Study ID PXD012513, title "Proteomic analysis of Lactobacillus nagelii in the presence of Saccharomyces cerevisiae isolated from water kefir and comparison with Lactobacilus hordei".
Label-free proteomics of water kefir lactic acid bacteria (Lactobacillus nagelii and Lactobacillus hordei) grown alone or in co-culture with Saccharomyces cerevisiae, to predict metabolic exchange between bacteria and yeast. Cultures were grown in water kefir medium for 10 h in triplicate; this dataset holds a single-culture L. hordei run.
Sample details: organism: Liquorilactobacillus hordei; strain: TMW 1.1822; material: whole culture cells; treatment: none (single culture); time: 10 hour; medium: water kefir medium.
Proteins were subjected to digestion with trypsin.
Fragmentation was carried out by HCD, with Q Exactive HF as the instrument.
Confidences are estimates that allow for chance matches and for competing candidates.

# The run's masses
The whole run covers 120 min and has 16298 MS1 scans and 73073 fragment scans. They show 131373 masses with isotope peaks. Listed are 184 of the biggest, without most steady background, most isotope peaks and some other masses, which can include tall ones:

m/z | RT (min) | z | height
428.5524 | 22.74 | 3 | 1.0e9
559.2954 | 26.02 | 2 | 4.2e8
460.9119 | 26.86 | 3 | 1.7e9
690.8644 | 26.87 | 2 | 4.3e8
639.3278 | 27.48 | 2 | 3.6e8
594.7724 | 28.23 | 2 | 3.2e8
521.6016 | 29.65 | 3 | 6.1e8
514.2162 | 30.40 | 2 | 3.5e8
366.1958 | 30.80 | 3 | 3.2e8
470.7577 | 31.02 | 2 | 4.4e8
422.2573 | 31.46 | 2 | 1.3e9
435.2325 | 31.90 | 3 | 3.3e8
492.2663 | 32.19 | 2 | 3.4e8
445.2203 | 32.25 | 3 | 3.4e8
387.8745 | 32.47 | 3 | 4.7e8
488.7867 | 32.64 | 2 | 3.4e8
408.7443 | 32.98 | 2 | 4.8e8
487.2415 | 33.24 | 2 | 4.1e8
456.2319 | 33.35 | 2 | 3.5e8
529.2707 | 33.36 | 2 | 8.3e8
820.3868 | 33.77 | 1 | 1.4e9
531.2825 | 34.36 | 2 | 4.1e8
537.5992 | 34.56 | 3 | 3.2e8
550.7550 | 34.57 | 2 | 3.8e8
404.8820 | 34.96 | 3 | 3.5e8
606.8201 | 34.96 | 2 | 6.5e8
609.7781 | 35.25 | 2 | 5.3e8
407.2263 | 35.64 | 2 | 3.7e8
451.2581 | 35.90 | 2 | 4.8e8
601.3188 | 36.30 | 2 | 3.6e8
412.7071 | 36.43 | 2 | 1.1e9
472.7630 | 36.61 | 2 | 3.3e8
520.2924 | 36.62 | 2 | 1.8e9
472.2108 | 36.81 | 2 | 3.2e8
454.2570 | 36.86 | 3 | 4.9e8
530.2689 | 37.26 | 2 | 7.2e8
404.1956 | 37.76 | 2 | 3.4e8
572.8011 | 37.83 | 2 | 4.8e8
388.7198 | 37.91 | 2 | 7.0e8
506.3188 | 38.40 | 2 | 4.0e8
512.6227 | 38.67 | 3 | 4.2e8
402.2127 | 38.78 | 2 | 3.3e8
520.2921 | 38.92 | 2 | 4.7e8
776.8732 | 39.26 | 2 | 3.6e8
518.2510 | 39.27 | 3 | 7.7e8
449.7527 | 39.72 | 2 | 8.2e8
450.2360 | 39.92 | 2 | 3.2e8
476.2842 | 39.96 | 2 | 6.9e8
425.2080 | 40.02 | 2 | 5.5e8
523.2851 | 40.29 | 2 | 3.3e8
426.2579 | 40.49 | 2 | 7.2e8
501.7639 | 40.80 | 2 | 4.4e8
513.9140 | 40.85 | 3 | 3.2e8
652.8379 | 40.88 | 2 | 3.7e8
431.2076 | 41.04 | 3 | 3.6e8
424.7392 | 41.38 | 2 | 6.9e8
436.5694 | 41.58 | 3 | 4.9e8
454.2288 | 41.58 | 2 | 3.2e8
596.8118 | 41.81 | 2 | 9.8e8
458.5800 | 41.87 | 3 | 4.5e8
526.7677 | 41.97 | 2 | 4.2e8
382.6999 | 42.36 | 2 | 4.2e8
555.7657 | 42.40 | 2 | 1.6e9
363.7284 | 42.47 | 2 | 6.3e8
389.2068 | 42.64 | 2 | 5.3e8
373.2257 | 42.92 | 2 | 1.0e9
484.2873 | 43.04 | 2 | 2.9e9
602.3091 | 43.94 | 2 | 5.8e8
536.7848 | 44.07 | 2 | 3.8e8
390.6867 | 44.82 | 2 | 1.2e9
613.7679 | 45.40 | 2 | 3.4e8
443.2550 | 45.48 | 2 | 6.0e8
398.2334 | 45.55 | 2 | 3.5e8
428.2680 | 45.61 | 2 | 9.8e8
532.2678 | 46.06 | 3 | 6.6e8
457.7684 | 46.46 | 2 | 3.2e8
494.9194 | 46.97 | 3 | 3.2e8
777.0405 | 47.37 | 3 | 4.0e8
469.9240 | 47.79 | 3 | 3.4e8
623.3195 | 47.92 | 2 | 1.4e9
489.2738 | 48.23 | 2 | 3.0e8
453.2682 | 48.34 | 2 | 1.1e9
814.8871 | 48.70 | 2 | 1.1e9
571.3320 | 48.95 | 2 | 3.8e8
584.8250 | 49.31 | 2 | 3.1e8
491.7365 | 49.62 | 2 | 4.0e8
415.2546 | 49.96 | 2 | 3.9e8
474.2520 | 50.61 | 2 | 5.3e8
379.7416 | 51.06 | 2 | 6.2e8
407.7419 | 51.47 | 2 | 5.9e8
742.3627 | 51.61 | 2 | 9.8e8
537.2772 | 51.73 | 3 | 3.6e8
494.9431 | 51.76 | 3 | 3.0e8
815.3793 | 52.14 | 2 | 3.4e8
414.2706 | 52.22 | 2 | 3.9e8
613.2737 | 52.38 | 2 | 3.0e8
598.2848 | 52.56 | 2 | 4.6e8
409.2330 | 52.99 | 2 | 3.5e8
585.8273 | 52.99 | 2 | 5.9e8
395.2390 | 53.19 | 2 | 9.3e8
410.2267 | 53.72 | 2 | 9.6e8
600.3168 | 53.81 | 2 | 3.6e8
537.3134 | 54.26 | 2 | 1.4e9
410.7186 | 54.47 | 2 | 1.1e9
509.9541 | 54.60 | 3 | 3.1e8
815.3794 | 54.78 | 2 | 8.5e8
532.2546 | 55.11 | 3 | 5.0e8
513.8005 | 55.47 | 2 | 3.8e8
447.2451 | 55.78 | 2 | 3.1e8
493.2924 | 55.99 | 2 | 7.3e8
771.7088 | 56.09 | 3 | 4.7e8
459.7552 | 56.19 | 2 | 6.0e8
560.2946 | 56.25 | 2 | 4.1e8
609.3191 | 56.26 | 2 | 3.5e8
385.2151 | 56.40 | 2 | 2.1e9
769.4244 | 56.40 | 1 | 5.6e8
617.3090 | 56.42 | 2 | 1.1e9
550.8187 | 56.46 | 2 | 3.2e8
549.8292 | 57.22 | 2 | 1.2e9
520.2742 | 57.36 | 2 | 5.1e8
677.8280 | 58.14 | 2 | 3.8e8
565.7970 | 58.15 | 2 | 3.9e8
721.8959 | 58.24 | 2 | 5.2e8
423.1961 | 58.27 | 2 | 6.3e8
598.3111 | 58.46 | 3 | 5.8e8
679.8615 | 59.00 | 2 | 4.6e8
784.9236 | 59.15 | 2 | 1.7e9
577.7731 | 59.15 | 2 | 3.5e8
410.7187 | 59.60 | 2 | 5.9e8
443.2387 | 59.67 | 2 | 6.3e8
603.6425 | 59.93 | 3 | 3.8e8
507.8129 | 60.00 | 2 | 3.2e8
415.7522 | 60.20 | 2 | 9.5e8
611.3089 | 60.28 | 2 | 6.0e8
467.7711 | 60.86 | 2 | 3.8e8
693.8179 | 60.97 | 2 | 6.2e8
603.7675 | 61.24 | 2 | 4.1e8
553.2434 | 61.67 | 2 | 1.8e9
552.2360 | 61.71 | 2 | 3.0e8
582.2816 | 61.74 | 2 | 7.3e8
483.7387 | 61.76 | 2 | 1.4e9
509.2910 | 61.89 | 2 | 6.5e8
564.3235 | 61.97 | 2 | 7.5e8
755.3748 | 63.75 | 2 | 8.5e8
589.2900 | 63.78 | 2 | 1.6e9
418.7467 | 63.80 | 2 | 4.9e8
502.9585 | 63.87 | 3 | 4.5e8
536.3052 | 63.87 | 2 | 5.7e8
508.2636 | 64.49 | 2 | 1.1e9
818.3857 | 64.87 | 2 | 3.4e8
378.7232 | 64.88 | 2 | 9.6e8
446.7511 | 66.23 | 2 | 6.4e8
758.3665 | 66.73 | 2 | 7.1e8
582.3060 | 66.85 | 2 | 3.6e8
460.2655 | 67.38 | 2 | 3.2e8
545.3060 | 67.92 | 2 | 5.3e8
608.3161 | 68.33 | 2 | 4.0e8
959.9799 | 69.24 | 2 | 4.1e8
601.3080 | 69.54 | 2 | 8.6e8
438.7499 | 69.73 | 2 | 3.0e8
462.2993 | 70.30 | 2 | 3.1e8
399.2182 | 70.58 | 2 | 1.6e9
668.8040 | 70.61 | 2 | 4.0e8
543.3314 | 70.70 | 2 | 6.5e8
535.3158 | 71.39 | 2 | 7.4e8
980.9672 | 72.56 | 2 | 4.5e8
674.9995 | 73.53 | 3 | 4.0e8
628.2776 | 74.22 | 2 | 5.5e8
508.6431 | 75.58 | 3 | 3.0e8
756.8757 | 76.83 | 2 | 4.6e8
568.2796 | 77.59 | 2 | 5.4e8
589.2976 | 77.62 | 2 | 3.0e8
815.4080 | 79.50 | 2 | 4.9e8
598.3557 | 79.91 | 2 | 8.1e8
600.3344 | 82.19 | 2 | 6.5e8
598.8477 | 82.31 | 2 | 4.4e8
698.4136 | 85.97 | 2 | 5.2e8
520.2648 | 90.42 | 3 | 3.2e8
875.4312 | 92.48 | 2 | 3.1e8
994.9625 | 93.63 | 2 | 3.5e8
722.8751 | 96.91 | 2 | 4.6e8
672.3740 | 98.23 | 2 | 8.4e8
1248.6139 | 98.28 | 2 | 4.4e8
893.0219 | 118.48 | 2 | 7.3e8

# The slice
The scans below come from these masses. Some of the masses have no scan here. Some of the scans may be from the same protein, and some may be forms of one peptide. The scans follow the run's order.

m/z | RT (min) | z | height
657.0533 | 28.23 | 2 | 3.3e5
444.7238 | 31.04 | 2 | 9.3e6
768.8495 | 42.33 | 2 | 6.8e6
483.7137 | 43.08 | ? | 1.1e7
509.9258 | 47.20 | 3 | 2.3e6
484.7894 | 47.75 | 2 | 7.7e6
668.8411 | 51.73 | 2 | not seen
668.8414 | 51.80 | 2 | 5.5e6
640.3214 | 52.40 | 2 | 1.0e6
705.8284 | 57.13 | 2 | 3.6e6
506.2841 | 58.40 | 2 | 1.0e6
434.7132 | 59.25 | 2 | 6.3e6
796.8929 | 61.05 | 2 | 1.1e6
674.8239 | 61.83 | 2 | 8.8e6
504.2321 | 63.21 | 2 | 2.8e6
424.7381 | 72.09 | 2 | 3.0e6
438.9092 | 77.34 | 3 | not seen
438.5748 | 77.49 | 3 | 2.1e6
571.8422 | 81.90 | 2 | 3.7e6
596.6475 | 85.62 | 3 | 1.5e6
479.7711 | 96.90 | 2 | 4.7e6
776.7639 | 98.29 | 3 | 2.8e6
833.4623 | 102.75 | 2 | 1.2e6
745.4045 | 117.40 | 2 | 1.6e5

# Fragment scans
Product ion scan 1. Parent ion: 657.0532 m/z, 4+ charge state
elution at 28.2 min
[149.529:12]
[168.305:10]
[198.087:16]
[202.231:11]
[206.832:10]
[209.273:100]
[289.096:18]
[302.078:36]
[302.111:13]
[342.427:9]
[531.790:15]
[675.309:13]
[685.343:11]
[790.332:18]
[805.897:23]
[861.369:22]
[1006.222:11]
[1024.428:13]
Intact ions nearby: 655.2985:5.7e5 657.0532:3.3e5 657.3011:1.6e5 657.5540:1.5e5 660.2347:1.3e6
Interpreted peaks: no ion series assigned
Proposed sequence: no confident match

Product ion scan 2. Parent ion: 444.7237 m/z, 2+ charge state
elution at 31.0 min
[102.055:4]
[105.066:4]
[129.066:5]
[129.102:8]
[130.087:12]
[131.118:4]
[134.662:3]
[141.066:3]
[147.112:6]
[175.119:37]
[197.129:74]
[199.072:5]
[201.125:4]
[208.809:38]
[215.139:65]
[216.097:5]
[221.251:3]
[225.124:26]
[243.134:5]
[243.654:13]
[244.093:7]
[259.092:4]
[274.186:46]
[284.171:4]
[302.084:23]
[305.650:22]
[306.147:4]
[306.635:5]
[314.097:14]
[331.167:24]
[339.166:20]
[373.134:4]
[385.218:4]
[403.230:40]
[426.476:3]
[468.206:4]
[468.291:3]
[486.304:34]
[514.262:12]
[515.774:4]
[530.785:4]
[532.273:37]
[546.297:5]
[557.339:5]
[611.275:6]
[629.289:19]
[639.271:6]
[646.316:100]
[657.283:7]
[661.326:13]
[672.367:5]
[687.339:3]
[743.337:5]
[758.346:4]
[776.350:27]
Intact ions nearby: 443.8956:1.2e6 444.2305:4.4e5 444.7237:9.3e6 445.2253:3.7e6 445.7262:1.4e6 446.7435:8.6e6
Interpreted peaks:
| m/z | ion |
|---|---|
| 175.119 | y1+ |
| 274.186 | y2+ |
| 403.230 | y3+ |
| 532.273 | y4+ |
| 646.316 | y5+ |
| 243.134 | b2+ |
| 385.218 | y3-H2O+ |
| 514.262 | y4-H2O+ |
| 629.289 | y5-NH3+ |
| 225.124 | b2-H2O+ |
| 339.166 | b3-H2O+ |
| 468.206 | b4-H2O+ |
| 102.055 | a1+ |
| 215.139 | a2+ |
| 216.097 | internal NE-CO |
| 244.093 | internal NE |
| 259.092 | internal EE |
| 373.134 | internal NEE |
Proposed sequence: ELNEEVR
Assignment confidence: confident, 99%
From: ADP-ribose pyrophosphatase (BSQ49_07430, A0A3S6QPY2, Liquorilactobacillus hordei)

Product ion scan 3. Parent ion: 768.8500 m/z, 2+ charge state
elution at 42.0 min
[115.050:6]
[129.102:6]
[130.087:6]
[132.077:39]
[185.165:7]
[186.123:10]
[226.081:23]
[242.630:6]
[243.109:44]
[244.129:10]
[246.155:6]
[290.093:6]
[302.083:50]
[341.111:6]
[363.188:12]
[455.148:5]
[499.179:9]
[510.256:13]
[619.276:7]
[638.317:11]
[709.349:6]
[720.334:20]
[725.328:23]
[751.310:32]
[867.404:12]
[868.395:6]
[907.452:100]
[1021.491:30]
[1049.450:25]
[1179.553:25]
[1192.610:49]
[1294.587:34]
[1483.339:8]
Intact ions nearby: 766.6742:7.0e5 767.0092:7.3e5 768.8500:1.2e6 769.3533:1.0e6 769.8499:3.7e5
Interpreted peaks:
| m/z | ion |
|---|---|
| 363.188 | y3+ |
| 510.256 | y4+ |
| 638.317 | y5+ |
| 709.349 | y6+ |
| 907.452 | y8+ |
| 1021.491 | y9+ |
| 1179.553 | y11+ |
| 1294.587 | y12+ |
| 243.109 | b2+ |
| 129.102 | y1-H2O+ |
| 130.087 | y1-NH3+ |
| 226.081 | b2-NH3+ |
| 341.111 | b3-NH3+ |
| 499.179 | b5-NH3+ |
Proposed sequence: NQDGTNPTAQFSEK
Assignment confidence: confident, 99%
From: DUF5640 domain-containing protein (BSQ49_12200, A0A3Q8CYH9, Liquorilactobacillus hordei)

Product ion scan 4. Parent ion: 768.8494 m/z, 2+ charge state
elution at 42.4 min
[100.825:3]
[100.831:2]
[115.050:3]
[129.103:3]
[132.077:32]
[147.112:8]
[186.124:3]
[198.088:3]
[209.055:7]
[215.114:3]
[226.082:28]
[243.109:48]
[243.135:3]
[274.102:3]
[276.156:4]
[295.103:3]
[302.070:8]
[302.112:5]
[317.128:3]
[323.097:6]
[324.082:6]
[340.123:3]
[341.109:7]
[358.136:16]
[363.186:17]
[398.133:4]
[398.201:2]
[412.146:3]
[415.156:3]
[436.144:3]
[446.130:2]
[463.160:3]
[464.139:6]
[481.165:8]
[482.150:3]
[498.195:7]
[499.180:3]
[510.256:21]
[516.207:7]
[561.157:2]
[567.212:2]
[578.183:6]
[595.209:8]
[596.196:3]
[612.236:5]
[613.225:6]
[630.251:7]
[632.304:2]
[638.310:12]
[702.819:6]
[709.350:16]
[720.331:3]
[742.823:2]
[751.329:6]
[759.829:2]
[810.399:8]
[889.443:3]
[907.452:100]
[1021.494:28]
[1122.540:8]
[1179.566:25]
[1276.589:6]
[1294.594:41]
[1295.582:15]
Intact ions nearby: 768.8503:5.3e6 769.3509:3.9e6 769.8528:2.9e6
The same precursor as scan 3 and at about the same time. Shared peaks include scan 3's y3+, y4+, y5+, y6+, y8+, y9+, y11+ and y12+.
Interpreted peaks:
| m/z | ion |
|---|---|
| 147.112 | y1+ |
| 276.156 | y2+ |
| 363.186 | y3+ |
| 510.256 | y4+ |
| 638.310 | y5+ |
| 709.350 | y6+ |
| 810.399 | y7+ |
| 907.452 | y8+ |
| 1021.494 | y9+ |
| 1122.540 | y10+ |
| 1179.566 | y11+ |
| 1294.594 | y12+ |
| 243.109 | b2+ |
| 358.136 | b3+ |
| 415.156 | b4+ |
| 516.207 | b5+ |
| 630.251 | b6+ |
| 129.103 | y1-H2O+ |
| 889.443 | y8-H2O+ |
| 1276.589 | y12-H2O+ |
| 702.819 | y13-H2O++ |
| 226.082 | b2-NH3+ |
| 340.123 | b3-H2O+ |
| 341.109 | b3-NH3+ |
| 398.133 | b4-NH3+ |
| 498.195 | b5-H2O+ |
| 499.180 | b5-NH3+ |
| 612.236 | b6-H2O+ |
| 613.225 | b6-NH3+ |
| 215.114 | a2+ |
| 274.102 | internal DGT |
| 398.201 | internal PTAQ |
| 632.304 | internal PTAQFS |
Proposed sequence: NQDGTNPTAQFSEK
Assignment confidence: confident, 99%
From: DUF5640 domain-containing protein (BSQ49_12200, A0A3Q8CYH9, Liquorilactobacillus hordei)

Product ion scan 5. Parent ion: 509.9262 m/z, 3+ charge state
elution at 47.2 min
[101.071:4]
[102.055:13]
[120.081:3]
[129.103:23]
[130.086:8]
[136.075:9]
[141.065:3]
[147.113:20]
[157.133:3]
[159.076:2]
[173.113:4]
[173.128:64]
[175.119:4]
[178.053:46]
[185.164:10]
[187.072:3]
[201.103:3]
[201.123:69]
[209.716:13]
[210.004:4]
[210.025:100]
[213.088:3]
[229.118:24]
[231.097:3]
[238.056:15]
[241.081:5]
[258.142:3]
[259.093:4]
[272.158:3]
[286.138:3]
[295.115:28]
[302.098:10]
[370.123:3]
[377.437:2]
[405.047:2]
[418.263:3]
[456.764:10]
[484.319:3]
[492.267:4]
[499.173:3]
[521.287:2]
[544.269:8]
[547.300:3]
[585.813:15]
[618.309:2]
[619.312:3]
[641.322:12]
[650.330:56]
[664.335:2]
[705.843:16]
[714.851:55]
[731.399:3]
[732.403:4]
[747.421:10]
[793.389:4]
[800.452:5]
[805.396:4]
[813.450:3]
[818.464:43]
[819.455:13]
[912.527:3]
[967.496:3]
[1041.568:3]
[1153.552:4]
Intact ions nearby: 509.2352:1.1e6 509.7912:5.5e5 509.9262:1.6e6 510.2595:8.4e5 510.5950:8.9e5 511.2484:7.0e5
Interpreted peaks:
| m/z | ion |
|---|---|
| 147.113 | y1+ |
| 544.269 | y5+ |
| 813.450 | y7+ |
| 912.527 | y8+ |
| 456.764 | y8++ |
| 1041.568 | y9+ |
| 521.287 | y9++ |
| 585.813 | y10++ |
| 650.330 | y11++ |
| 714.851 | y12++ |
| 229.118 | b2+ |
| 129.103 | y1-H2O+ |
| 130.086 | y1-NH3+ |
| 258.142 | y2-H2O+ |
| 641.322 | y11-H2O++ |
| 705.843 | y12-H2O++ |
| 201.123 | a2+ |
| 102.055 | E immonium |
Proposed sequence: VEEEEVRLPNGEK
Assignment confidence: confident, 99%
From: ADP-ribose pyrophosphatase (BSQ49_07430, A0A3S6QPY2, Liquorilactobacillus hordei)

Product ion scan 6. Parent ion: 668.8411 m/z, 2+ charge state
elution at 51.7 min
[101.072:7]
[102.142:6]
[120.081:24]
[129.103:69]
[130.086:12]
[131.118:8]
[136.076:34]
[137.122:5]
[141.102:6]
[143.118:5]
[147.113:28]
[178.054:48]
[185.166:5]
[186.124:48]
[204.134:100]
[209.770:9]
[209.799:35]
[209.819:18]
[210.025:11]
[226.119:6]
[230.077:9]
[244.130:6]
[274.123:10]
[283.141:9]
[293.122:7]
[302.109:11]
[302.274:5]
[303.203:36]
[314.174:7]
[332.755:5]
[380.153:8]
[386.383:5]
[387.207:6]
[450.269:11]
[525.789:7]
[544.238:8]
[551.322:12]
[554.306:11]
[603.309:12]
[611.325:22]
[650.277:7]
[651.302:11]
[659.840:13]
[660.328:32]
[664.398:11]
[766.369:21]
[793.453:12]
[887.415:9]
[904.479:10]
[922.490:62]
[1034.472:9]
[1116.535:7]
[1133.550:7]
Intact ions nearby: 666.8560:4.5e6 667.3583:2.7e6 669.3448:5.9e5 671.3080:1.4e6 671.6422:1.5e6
Interpreted peaks:
| m/z | ion |
|---|---|
| 147.113 | y1+ |
| 204.134 | y2+ |
| 303.203 | y3+ |
| 450.269 | y4+ |
| 551.322 | y5+ |
| 664.398 | y6+ |
| 793.453 | y7+ |
| 922.490 | y8+ |
| 525.789 | y9++ |
| 554.306 | y10++ |
| 611.325 | y11++ |
| 230.077 | b2+ |
| 544.238 | b5+ |
| 887.415 | b8+ |
| 1034.472 | b9+ |
| 1133.550 | b10+ |
| 129.103 | y1-H2O+ |
| 130.086 | y1-NH3+ |
| 186.124 | y2-H2O+ |
| 904.479 | y8-H2O+ |
| 1116.535 | b10-NH3+ |
| 659.840 | precursor-H2O++ |
| 660.328 | precursor-NH3++ |
| 120.081 | F immonium |
Proposed sequence: DNGKEEITFVGK
Assignment confidence: confident, 99%
From: DUF5640 domain-containing protein (BSQ49_12200, A0A3Q8CYH9, Liquorilactobacillus hordei)

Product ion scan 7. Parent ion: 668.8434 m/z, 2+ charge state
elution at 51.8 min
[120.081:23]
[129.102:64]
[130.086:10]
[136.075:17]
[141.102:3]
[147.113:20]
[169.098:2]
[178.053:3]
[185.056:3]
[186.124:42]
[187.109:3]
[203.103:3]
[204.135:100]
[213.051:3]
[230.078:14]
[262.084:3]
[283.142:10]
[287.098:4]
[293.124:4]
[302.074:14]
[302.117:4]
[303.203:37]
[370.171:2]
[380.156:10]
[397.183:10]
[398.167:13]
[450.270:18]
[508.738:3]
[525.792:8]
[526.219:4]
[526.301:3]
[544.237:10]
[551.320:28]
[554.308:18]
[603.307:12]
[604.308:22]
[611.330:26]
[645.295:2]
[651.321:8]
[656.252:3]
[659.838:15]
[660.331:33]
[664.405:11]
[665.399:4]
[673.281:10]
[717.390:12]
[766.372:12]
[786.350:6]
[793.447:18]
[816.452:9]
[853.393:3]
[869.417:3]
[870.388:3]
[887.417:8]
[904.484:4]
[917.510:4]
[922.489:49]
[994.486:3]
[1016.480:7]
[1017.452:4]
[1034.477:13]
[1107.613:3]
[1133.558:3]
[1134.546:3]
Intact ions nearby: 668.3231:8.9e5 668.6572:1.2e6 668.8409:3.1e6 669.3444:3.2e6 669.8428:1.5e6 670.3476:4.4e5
Same precursor as scan 6 and at about the same time. The peaks in common include that scan's y4+, y5+, y6+, y7+, y8+, y9++, y10++ and y11++.
Interpreted peaks:
| m/z | ion |
|---|---|
| 147.113 | y1+ |
| 204.135 | y2+ |
| 303.203 | y3+ |
| 450.270 | y4+ |
| 551.320 | y5+ |
| 664.405 | y6+ |
| 793.447 | y7+ |
| 922.489 | y8+ |
| 525.792 | y9++ |
| 1107.613 | y10+ |
| 554.308 | y10++ |
| 611.330 | y11++ |
| 230.078 | b2+ |
| 287.098 | b3+ |
| 544.237 | b5+ |
| 673.281 | b6+ |
| 887.417 | b8+ |
| 1034.477 | b9+ |
| 1133.558 | b10+ |
| 129.102 | y1-H2O+ |
| 130.086 | y1-NH3+ |
| 186.124 | y2-H2O+ |
| 187.109 | y2-NH3+ |
| 904.484 | y8-H2O+ |
| 213.051 | b2-NH3+ |
| 397.183 | b4-H2O+ |
| 398.167 | b4-NH3+ |
| 656.252 | b6-NH3+ |
| 870.388 | b8-NH3+ |
| 1016.480 | b9-H2O+ |
| 1017.452 | b9-NH3+ |
| 508.738 | b9-H2O++ |
| 659.838 | precursor-H2O++ |
| 660.331 | precursor-NH3++ |
| 120.081 | F immonium |
Proposed sequence: DNGKEEITFVGK
Assignment confidence: confident, 99%
From: DUF5640 domain-containing protein (BSQ49_12200, A0A3Q8CYH9, Liquorilactobacillus hordei)

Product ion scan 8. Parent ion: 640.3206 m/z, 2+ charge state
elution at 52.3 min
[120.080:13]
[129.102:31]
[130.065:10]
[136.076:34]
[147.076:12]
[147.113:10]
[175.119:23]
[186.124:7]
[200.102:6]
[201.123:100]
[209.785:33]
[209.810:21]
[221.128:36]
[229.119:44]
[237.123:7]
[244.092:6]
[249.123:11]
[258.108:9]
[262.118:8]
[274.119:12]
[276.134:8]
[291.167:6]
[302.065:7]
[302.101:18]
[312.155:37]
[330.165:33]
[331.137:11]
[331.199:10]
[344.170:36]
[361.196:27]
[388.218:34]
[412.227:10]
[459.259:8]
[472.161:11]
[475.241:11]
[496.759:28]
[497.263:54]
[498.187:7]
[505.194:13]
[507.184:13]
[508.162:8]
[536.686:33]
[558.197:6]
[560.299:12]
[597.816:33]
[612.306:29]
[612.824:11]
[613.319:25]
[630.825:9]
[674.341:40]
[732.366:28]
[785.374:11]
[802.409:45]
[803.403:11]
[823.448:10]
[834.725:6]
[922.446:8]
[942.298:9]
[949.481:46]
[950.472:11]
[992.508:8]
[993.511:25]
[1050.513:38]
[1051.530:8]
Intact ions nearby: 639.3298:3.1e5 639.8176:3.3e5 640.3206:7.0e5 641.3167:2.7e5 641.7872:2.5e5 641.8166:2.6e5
Interpreted peaks: no ion series assigned
Proposed sequence: unassigned

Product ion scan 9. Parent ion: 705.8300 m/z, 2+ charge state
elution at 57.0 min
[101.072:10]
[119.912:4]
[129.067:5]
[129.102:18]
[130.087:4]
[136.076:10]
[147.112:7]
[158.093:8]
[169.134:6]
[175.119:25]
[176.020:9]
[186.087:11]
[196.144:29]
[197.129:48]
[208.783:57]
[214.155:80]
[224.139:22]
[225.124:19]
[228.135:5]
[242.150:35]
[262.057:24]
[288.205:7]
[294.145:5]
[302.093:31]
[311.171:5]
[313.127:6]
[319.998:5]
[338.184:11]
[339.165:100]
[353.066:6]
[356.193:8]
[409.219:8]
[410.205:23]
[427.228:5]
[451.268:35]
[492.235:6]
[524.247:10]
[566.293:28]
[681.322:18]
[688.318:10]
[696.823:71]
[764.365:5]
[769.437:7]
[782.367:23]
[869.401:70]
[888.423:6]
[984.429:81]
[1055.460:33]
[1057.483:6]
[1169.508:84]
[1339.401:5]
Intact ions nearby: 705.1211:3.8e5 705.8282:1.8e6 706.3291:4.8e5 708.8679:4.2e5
Interpreted peaks:
| m/z | ion |
|---|---|
| 175.119 | y1+ |
| 288.205 | y2+ |
| 451.268 | y3+ |
| 566.293 | y4+ |
| 681.322 | y5+ |
| 782.367 | y6+ |
| 869.401 | y7+ |
| 984.429 | y8+ |
| 1055.460 | y9+ |
| 1169.508 | y10+ |
| 242.150 | b2+ |
| 356.193 | b3+ |
| 427.228 | b4+ |
| 158.093 | y1-NH3+ |
| 764.365 | y6-H2O+ |
| 224.139 | b2-H2O+ |
| 225.124 | b2-NH3+ |
| 338.184 | b3-H2O+ |
| 339.165 | b3-NH3+ |
| 409.219 | b4-H2O+ |
| 410.205 | b4-NH3+ |
| 524.247 | b5-H2O+ |
| 101.072 | a1+ |
| 214.155 | a2+ |
| 696.823 | precursor-H2O++ |
| 186.087 | internal NA |
| 228.135 | internal LN |
| 136.076 | Y immonium |
Proposed sequence: QLNADSTDDYLR
Assignment confidence: confident, 99%
From: Holliday junction branch migration complex subunit RuvA (ruvA, A0A3Q8C946, Liquorilactobacillus hordei)

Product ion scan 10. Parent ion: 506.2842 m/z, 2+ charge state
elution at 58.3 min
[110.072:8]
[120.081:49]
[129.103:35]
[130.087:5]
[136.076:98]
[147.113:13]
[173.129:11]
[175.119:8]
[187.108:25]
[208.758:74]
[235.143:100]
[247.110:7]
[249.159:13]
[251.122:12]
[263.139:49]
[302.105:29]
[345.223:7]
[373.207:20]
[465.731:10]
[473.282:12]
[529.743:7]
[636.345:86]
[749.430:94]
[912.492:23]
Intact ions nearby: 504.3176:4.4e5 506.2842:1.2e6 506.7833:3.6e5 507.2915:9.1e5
Interpreted peaks:
| m/z | ion |
|---|---|
| 175.119 | y1+ |
| 345.223 | y3+ |
| 473.282 | y4+ |
| 636.345 | y5+ |
| 749.430 | y6+ |
| 912.492 | y7+ |
| 263.139 | b2+ |
| 235.143 | a2+ |
| 136.076 | Y immonium |
Proposed sequence: VYIYQAVR
Assignment confidence: confident, 99%
From: Holliday junction branch migration complex subunit RuvA (ruvA, A0A3Q8C946, Liquorilactobacillus hordei)

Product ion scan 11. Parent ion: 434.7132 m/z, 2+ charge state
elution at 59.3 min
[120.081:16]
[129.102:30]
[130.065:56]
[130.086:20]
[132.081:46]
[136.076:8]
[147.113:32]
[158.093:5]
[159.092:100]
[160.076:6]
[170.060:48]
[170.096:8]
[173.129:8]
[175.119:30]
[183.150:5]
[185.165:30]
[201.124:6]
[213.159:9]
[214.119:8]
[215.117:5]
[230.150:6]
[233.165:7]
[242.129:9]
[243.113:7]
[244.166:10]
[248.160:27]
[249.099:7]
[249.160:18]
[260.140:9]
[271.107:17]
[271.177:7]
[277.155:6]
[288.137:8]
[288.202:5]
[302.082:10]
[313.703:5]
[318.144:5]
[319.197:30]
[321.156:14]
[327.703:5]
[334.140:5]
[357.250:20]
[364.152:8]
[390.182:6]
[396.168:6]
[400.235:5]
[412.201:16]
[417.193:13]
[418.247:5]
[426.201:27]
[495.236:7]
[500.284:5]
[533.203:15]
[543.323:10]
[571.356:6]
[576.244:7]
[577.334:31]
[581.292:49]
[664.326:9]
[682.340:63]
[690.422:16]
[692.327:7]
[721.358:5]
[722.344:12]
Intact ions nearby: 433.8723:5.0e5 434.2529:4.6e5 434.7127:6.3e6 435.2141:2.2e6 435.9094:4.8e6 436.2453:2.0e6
Interpreted peaks:
| m/z | ion |
|---|---|
| 147.113 | y1+ |
| 248.160 | y2+ |
| 319.197 | y3+ |
| 581.292 | y5+ |
| 682.340 | y6+ |
| 288.137 | b2+ |
| 129.102 | y1-H2O+ |
| 130.086 | y1-NH3+ |
| 230.150 | y2-H2O+ |
| 664.326 | y6-H2O+ |
| 417.193 | b3-H2O+ |
| 260.140 | a2+ |
| 426.201 | precursor-NH3++ |
| 334.140 | internal FDA |
| 364.152 | internal TFD |
| 120.081 | F immonium |
| 159.092 | W immonium |
Proposed sequence: WTFDATK
Assignment confidence: confident, 99%
From: DUF5640 domain-containing protein (BSQ49_12200, A0A3Q8CYH9, Liquorilactobacillus hordei)

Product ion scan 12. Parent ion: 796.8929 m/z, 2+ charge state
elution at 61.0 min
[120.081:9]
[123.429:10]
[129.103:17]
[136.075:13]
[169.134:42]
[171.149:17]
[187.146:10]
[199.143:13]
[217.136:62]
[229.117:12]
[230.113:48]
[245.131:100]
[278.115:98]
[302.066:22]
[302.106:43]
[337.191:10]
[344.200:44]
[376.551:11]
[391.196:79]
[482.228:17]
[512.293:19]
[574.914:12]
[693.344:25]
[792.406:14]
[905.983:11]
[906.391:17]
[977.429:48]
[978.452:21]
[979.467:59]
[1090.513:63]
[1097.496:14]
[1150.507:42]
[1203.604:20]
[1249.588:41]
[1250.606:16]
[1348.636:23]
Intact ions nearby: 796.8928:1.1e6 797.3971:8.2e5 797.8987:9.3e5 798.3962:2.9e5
Interpreted peaks:
| m/z | ion |
|---|---|
| 693.344 | y7+ |
| 792.406 | y8+ |
| 1150.507 | y11+ |
| 1249.588 | y12+ |
| 1348.636 | y13+ |
| 245.131 | b2+ |
| 344.200 | b3+ |
| 129.103 | y1-H2O+ |
| 217.136 | a2+ |
Proposed sequence: IMVVDNEVSSSDVAK
Assignment confidence: fairly confident, 90%
From: PTS mannose transporter subunit IIAB (BSQ49_00105, A0A3Q8CAQ2, Liquorilactobacillus hordei)

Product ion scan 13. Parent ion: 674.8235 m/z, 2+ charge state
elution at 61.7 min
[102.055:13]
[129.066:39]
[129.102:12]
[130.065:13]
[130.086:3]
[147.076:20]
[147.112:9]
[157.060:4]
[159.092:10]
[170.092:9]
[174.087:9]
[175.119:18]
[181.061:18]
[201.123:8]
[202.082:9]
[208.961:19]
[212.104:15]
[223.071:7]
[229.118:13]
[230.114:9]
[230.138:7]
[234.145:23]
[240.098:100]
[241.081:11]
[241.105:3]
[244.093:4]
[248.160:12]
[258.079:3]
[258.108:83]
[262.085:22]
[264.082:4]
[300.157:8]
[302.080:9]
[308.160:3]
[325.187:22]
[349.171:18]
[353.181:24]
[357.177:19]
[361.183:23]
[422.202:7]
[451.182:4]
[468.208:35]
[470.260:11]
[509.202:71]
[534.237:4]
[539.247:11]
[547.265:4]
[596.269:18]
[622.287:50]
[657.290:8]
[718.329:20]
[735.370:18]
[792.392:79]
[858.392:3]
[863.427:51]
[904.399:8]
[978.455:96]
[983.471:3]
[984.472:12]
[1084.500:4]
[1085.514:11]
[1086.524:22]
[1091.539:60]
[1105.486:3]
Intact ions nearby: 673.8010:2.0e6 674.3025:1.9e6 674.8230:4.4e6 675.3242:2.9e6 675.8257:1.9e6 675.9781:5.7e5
Interpreted peaks:
| m/z | ion |
|---|---|
| 147.112 | y1+ |
| 234.145 | y2+ |
| 349.171 | y3+ |
| 509.202 | y4+ |
| 622.287 | y5+ |
| 735.370 | y6+ |
| 792.392 | y7+ |
| 863.427 | y8+ |
| 978.455 | y9+ |
| 1091.539 | y10+ |
| 258.108 | b2+ |
| 129.102 | y1-H2O+ |
| 130.086 | y1-NH3+ |
| 240.098 | b2-H2O+ |
| 241.081 | b2-NH3+ |
| 353.181 | b3-H2O+ |
| 468.208 | b4-H2O+ |
| 539.247 | b5-H2O+ |
| 596.269 | b6-H2O+ |
| 102.055 | a1+ |
| 230.114 | a2+ |
| 129.066 | internal AG |
| 201.123 | internal ID-CO |
| 229.118 | internal ID |
| 244.093 | internal DAG |
| 300.157 | internal IDA |
| 357.177 | internal QID |
Proposed sequence: EQIDAGLIC[Carbamidomethyl]DSK
Assignment confidence: confident, 99%
From: ADP-ribose pyrophosphatase (BSQ49_07430, A0A3S6QPY2, Liquorilactobacillus hordei)

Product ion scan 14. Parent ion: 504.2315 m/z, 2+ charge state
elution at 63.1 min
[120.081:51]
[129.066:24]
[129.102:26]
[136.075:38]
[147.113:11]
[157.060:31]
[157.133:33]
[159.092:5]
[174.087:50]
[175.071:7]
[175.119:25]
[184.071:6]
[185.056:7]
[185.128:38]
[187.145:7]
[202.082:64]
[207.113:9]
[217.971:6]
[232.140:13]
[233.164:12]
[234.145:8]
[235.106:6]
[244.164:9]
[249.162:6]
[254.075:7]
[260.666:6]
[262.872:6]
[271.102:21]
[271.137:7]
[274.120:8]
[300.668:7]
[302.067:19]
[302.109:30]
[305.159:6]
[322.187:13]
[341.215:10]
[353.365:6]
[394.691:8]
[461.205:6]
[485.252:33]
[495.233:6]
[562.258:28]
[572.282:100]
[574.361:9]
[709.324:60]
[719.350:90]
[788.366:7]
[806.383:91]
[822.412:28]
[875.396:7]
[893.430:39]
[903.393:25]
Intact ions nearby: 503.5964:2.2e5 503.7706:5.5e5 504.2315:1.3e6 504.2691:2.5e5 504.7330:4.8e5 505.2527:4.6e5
Interpreted peaks:
| m/z | ion |
|---|---|
| 175.119 | y1+ |
| 322.187 | y2+ |
| 485.252 | y3+ |
| 572.282 | y4+ |
| 719.350 | y5+ |
| 806.383 | y6+ |
| 202.082 | b2+ |
| 305.159 | y2-NH3+ |
| 788.366 | y6-H2O+ |
| 394.691 | y6-H2O++ |
| 875.396 | y7-H2O+ |
| 184.071 | b2-H2O+ |
| 185.056 | b2-NH3+ |
| 271.102 | b3-H2O+ |
| 174.087 | a2+ |
| 495.233 | precursor-H2O++ |
| 157.060 | internal SS-H2O |
| 175.071 | internal SS |
| 207.113 | internal SF-CO |
| 235.106 | internal SF |
| 120.081 | F immonium |
| 136.075 | Y immonium |
Proposed sequence: NSSFSYFR
Assignment confidence: confident, 99%
From: DUF4181 domain-containing protein (BSQ49_06640, A0A3Q8CDE2, Liquorilactobacillus hordei)

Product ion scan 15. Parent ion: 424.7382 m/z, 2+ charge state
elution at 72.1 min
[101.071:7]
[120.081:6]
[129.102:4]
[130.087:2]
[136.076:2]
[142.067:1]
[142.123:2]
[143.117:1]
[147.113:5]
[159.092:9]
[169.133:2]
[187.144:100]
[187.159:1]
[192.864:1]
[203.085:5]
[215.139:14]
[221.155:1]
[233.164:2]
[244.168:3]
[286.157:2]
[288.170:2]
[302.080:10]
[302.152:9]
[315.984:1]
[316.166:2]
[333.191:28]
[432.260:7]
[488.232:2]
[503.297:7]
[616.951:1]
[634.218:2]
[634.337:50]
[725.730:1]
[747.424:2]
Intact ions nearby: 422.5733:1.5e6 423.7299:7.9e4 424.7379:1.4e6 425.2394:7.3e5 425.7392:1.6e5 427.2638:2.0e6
Interpreted peaks:
| m/z | ion |
|---|---|
| 147.113 | y1+ |
| 333.191 | y2+ |
| 432.260 | y3+ |
| 503.297 | y4+ |
| 634.337 | y5+ |
| 747.424 | y6+ |
| 215.139 | b2+ |
| 129.102 | y1-H2O+ |
| 130.087 | y1-NH3+ |
| 316.166 | y2-NH3+ |
| 187.144 | a2+ |
| 203.085 | internal MA |
| 286.157 | internal VW |
| 302.152 | internal MAV |
| 488.232 | internal MAVW |
| 159.092 | W immonium |
Proposed sequence: TIMAVWK
Assignment confidence: confident, 99%
From: ADP-ribose pyrophosphatase (BSQ49_07430, A0A3S6QPY2, Liquorilactobacillus hordei)

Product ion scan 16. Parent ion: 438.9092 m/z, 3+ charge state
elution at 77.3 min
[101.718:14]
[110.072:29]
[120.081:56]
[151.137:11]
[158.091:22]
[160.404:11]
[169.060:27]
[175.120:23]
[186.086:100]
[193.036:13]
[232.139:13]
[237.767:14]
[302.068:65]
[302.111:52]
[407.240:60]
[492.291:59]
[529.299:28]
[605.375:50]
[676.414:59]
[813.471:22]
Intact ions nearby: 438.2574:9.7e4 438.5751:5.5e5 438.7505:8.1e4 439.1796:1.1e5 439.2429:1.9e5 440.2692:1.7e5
Interpreted peaks:
| m/z | ion |
|---|---|
| 175.120 | y1+ |
| 232.139 | y2+ |
| 492.291 | y4+ |
| 605.375 | y5+ |
| 676.414 | y6+ |
| 813.471 | y7+ |
| 407.240 | y7++ |
| 529.299 | y9++ |
| 186.086 | b2+ |
| 169.060 | b2-NH3+ |
| 158.091 | a2+ |
| 110.072 | H immonium |
| 120.081 | F immonium |
Proposed sequence: ANAPFHAIFIGR isolated at M+1
Assignment confidence: confident, 99%
From: UDP-D-galactose--(Glucosyl)lipopolysaccharide-1, 6-D-galactosyltransferase (BSQ49_11890, A0A3Q8CYG6, Liquorilactobacillus hordei)

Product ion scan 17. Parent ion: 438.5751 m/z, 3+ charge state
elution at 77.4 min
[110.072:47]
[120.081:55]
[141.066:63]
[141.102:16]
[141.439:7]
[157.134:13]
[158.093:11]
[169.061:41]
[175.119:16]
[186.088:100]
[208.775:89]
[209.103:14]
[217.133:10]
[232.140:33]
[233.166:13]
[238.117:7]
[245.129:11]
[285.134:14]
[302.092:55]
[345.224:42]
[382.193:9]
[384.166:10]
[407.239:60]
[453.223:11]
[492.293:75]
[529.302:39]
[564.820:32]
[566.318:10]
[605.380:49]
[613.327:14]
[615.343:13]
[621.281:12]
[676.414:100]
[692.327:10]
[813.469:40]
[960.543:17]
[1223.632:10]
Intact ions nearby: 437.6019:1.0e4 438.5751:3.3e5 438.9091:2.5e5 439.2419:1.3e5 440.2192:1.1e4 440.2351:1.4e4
Interpreted peaks:
| m/z | ion |
|---|---|
| 175.119 | y1+ |
| 232.140 | y2+ |
| 345.224 | y3+ |
| 492.293 | y4+ |
| 605.380 | y5+ |
| 676.414 | y6+ |
| 813.469 | y7+ |
| 407.239 | y7++ |
| 960.543 | y8+ |
| 529.302 | y9++ |
| 564.820 | y10++ |
| 186.088 | b2+ |
| 613.327 | y11-NH3++ |
| 169.061 | b2-NH3+ |
| 621.281 | b6-NH3+ |
| 158.093 | a2+ |
| 209.103 | internal HA |
| 217.133 | internal PF-CO |
| 245.129 | internal PF |
| 285.134 | internal FH |
| 453.223 | internal APFH |
| 110.072 | H immonium |
| 120.081 | F immonium |
Proposed sequence: ANAPFHAIFIGR
Assignment confidence: confident, 99%
From: UDP-D-galactose--(Glucosyl)lipopolysaccharide-1, 6-D-galactosyltransferase (BSQ49_11890, A0A3Q8CYG6, Liquorilactobacillus hordei)

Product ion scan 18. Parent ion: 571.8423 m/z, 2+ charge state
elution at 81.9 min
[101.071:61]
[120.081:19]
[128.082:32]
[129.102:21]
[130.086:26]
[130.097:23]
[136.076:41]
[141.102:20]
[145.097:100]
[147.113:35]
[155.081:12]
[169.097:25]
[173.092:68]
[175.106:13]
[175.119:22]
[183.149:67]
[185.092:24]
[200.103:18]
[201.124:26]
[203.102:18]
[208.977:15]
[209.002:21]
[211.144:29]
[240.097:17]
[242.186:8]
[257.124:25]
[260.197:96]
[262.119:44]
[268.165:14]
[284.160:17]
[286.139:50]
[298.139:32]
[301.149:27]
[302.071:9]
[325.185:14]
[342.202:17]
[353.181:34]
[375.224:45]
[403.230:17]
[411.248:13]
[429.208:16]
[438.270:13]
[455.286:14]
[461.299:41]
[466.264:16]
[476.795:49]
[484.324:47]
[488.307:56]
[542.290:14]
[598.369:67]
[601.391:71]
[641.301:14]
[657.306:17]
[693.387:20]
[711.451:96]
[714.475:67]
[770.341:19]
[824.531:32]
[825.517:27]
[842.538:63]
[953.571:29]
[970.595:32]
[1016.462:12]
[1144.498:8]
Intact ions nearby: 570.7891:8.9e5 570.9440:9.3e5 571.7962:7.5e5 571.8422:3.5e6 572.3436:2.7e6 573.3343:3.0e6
Interpreted peaks:
| m/z | ion |
|---|---|
| 147.113 | y1+ |
| 260.197 | y2+ |
| 375.224 | y3+ |
| 488.307 | y4+ |
| 601.391 | y5+ |
| 714.475 | y6+ |
| 842.538 | y7+ |
| 970.595 | y8+ |
| 173.092 | b2+ |
| 301.149 | b3+ |
| 429.208 | b4+ |
| 542.290 | b5+ |
| 129.102 | y1-H2O+ |
| 130.086 | y1-NH3+ |
| 242.186 | y2-H2O+ |
| 824.531 | y7-H2O+ |
| 953.571 | y8-NH3+ |
| 476.795 | y8-H2O++ |
| 155.081 | b2-H2O+ |
| 145.097 | a2+ |
| 200.103 | internal AQ |
| 257.124 | internal QQ |
| 342.202 | internal ILD |
| 455.286 | internal IILD |
| 101.071 | Q immonium |
Proposed sequence: TAQQIILDLK
Assignment confidence: confident, 99%
From: Holliday junction branch migration complex subunit RuvA (ruvA, A0A3Q8C946, Liquorilactobacillus hordei)
Likely co-fragmented peptide: IGDIPAEMIEDDVHR [z=3] - y1+ 175.119, b3+ 286.139, y3+ 411.248, y5+ 641.301, y6+ 770.341

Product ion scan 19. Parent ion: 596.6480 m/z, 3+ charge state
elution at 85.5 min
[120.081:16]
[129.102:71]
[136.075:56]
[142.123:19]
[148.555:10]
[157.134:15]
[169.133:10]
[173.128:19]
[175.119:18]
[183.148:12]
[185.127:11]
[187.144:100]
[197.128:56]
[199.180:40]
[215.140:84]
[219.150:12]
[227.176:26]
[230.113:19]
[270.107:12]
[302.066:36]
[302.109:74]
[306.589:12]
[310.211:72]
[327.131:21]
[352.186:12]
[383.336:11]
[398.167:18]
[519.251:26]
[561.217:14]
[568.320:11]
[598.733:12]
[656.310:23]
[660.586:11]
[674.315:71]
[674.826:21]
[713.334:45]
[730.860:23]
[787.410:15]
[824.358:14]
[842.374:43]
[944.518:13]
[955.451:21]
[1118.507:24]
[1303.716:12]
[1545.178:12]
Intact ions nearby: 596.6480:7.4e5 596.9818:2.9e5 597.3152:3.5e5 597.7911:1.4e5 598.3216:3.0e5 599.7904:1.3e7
Interpreted peaks:
| m/z | ion |
|---|---|
| 175.119 | y1+ |
| 519.251 | y5+ |
| 656.310 | y6+ |
| 713.334 | y7+ |
| 842.374 | y8+ |
| 955.451 | y9+ |
| 1118.507 | y10+ |
| 674.315 | y12++ |
| 730.860 | y13++ |
| 787.410 | y14++ |
| 215.140 | b2+ |
| 824.358 | y8-H2O+ |
| 197.128 | b2-H2O+ |
| 310.211 | b3-H2O+ |
| 187.144 | a2+ |
| 199.180 | internal LI-CO |
| 227.176 | internal LI |
| 230.113 | internal TQ |
| 136.075 | Y immonium |
Proposed sequence: ITLITQYLEGHGGTER
Assignment confidence: confident, 99%
From: UDP-D-galactose--(Glucosyl)lipopolysaccharide-1, 6-D-galactosyltransferase (BSQ49_11890, A0A3Q8CYG6, Liquorilactobacillus hordei)

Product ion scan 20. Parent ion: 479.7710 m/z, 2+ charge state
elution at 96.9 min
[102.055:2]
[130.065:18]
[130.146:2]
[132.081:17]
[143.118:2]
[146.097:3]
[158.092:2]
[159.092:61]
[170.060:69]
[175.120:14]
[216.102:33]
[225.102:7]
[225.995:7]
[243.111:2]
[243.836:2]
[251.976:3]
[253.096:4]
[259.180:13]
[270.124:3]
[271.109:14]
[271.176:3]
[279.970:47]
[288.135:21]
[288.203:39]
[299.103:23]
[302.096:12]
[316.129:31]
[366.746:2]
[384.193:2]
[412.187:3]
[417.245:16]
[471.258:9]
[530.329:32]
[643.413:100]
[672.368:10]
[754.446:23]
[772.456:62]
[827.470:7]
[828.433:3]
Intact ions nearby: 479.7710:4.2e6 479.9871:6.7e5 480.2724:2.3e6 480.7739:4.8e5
Interpreted peaks:
| m/z | ion |
|---|---|
| 175.120 | y1+ |
| 288.203 | y2+ |
| 417.245 | y3+ |
| 530.329 | y4+ |
| 643.413 | y5+ |
| 772.456 | y6+ |
| 316.129 | b2+ |
| 158.092 | y1-NH3+ |
| 271.176 | y2-NH3+ |
| 754.446 | y6-H2O+ |
| 288.135 | a2+ |
| 471.258 | precursor-NH3++ |
| 102.055 | E immonium |
| 159.092 | W immonium |
Proposed sequence: WELLELR
Assignment confidence: confident, 99%
From: ADP-ribose pyrophosphatase (BSQ49_07430, A0A3S6QPY2, Liquorilactobacillus hordei)

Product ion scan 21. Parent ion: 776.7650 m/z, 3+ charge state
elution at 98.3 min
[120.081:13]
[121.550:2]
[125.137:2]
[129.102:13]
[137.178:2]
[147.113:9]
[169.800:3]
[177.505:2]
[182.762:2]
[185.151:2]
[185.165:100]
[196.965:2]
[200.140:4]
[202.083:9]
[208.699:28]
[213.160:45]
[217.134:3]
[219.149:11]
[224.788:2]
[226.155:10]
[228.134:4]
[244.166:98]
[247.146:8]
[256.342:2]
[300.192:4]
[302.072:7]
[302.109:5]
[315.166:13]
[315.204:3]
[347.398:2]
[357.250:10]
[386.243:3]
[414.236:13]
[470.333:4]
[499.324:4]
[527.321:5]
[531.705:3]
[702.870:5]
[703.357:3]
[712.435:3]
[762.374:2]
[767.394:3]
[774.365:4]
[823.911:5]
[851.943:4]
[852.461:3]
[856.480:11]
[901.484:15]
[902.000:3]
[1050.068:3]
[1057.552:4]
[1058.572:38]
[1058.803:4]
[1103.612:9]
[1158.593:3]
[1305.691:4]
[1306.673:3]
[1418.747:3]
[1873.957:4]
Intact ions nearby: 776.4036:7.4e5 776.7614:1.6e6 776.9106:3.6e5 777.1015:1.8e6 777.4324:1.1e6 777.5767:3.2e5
Interpreted peaks:
| m/z | ion |
|---|---|
| 147.113 | y1+ |
| 244.166 | y2+ |
| 357.250 | y3+ |
| 470.333 | y4+ |
| 1103.612 | y9+ |
| 901.484 | y15++ |
| 1058.572 | y18++ |
| 213.160 | b2+ |
| 300.192 | b3+ |
| 414.236 | b4+ |
| 527.321 | b5+ |
| 129.102 | y1-H2O+ |
| 226.155 | y2-H2O+ |
| 185.165 | a2+ |
| 386.243 | a4+ |
| 499.324 | a5+ |
| 200.140 | internal NL-CO |
| 202.083 | internal SN |
| 228.134 | internal NL |
| 315.166 | internal ISN |
Proposed sequence: VISNLVNEDLKNEYQVLIPK
Assignment confidence: confident, 99%
From: UDP-D-galactose--(Glucosyl)lipopolysaccharide-1, 6-D-galactosyltransferase (BSQ49_11890, A0A3Q8CYG6, Liquorilactobacillus hordei)

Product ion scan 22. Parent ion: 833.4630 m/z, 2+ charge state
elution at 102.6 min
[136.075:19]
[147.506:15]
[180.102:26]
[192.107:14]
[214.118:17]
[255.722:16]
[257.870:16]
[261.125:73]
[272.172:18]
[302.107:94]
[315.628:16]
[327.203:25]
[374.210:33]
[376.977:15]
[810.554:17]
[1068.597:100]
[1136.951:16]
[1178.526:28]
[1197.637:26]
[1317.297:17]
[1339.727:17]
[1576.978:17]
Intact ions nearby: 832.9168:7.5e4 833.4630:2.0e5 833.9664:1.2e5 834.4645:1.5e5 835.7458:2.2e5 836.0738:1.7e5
Interpreted peaks:
| m/z | ion |
|---|---|
| 1068.597 | y10+ |
| 1197.637 | y11+ |
| 1339.727 | y13+ |
| 214.118 | b2+ |
| 327.203 | b3+ |
Proposed sequence: NVLAAEPDIVLGLEGR
Assignment confidence: fairly confident, 90%
From: UDP-D-galactose--(Glucosyl)lipopolysaccharide-1, 6-D-galactosyltransferase (BSQ49_11890, A0A3Q8CYG6, Liquorilactobacillus hordei)

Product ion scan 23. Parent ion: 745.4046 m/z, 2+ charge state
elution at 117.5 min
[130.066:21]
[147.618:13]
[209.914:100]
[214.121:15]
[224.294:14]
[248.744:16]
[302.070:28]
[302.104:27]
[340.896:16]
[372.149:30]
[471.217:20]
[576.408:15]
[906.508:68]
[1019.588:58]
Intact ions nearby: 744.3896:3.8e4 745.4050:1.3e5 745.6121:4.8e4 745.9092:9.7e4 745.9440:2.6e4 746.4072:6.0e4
Interpreted peaks:
| m/z | ion |
|---|---|
| 906.508 | y8+ |
| 1019.588 | y9+ |
| 372.149 | b4+ |
| 471.217 | b5+ |
Proposed sequence: DAANVLGLTEFLAR
Assignment confidence: tentative, 60%
From: Sugar ABC transporter ATP-binding protein (BSQ49_10590, A0A3S6QRA5, Liquorilactobacillus hordei), if the peptide is right

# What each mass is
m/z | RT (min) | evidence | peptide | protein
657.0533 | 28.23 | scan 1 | unlabelled | -
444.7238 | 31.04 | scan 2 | ELNEEVR | ADP-ribose pyrophosphatase (A0A3S6QPY2)
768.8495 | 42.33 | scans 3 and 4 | NQDGTNPTAQFSEK | DUF5640 domain-containing protein (A0A3Q8CYH9)
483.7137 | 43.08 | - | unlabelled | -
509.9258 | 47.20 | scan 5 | VEEEEVRLPNGEK | ADP-ribose pyrophosphatase (A0A3S6QPY2)
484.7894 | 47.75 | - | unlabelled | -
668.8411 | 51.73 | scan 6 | DNGKEEITFVGK | DUF5640 domain-containing protein (A0A3Q8CYH9)
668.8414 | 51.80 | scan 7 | DNGKEEITFVGK | DUF5640 domain-containing protein (A0A3Q8CYH9)
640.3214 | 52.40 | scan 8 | unlabelled | -
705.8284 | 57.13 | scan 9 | QLNADSTDDYLR | ruvA
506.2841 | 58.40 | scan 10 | VYIYQAVR | ruvA
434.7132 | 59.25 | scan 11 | WTFDATK | DUF5640 domain-containing protein (A0A3Q8CYH9)
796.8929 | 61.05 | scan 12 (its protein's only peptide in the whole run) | IMVVDNEVSSSDVAK | PTS mannose transporter subunit IIAB (A0A3Q8CAQ2) (rests on one peptide)
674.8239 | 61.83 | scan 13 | EQIDAGLIC[Carbamidomethyl]DSK | ADP-ribose pyrophosphatase (A0A3S6QPY2)
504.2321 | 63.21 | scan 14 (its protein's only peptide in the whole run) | NSSFSYFR | DUF4181 domain-containing protein (A0A3Q8CDE2) (rests on one peptide)
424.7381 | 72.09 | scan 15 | TIMAVWK | ADP-ribose pyrophosphatase (A0A3S6QPY2)
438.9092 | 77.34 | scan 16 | ANAPFHAIFIGR isolated at M+1 | UDP-D-galactose--(Glucosyl)lipopolysaccharide-1, 6-D-galactosyltransferase (A0A3Q8CYG6)
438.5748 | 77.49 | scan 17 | ANAPFHAIFIGR | UDP-D-galactose--(Glucosyl)lipopolysaccharide-1, 6-D-galactosyltransferase (A0A3Q8CYG6)
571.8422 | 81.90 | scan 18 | TAQQIILDLK | ruvA
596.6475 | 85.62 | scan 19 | ITLITQYLEGHGGTER | UDP-D-galactose--(Glucosyl)lipopolysaccharide-1, 6-D-galactosyltransferase (A0A3Q8CYG6)
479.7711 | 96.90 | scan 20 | WELLELR | ADP-ribose pyrophosphatase (A0A3S6QPY2)
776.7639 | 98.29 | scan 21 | VISNLVNEDLKNEYQVLIPK | UDP-D-galactose--(Glucosyl)lipopolysaccharide-1, 6-D-galactosyltransferase (A0A3Q8CYG6)
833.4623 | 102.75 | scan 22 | NVLAAEPDIVLGLEGR | UDP-D-galactose--(Glucosyl)lipopolysaccharide-1, 6-D-galactosyltransferase (A0A3Q8CYG6)
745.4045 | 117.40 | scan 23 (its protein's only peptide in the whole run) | DAANVLGLTEFLAR (uncertain) | Sugar ABC transporter ATP-binding protein (A0A3S6QRA5), if the peptide is right (rests on one peptide)

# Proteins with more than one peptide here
- Scans 2, 5, 13, 15 and 20: 5 peptides of ADP-ribose pyrophosphatase (BSQ49_07430, A0A3S6QPY2, Liquorilactobacillus hordei). These scans cover residues 21-33, 92-98 and 156-181 of its 183 residues.
- Scans 3, 4, 6, 7 and 11: 3 peptides of DUF5640 domain-containing protein (BSQ49_12200, A0A3Q8CYH9, Liquorilactobacillus hordei). These scans cover residues 38-58 and 78-89 of its 132 residues.
- Scans 9, 10 and 18: 3 peptides of Holliday junction branch migration complex subunit RuvA (ruvA, A0A3Q8C946, Liquorilactobacillus hordei). These scans cover residues 44-51, 117-126 and 181-192 of its 201 residues.
- Scans 16, 17, 19, 21 and 22: 4 peptides of UDP-D-galactose--(Glucosyl)lipopolysaccharide-1, 6-D-galactosyltransferase (BSQ49_11890, A0A3Q8CYG6, Liquorilactobacillus hordei). These scans cover residues 3-38, 74-89 and 173-184 of its 364 residues.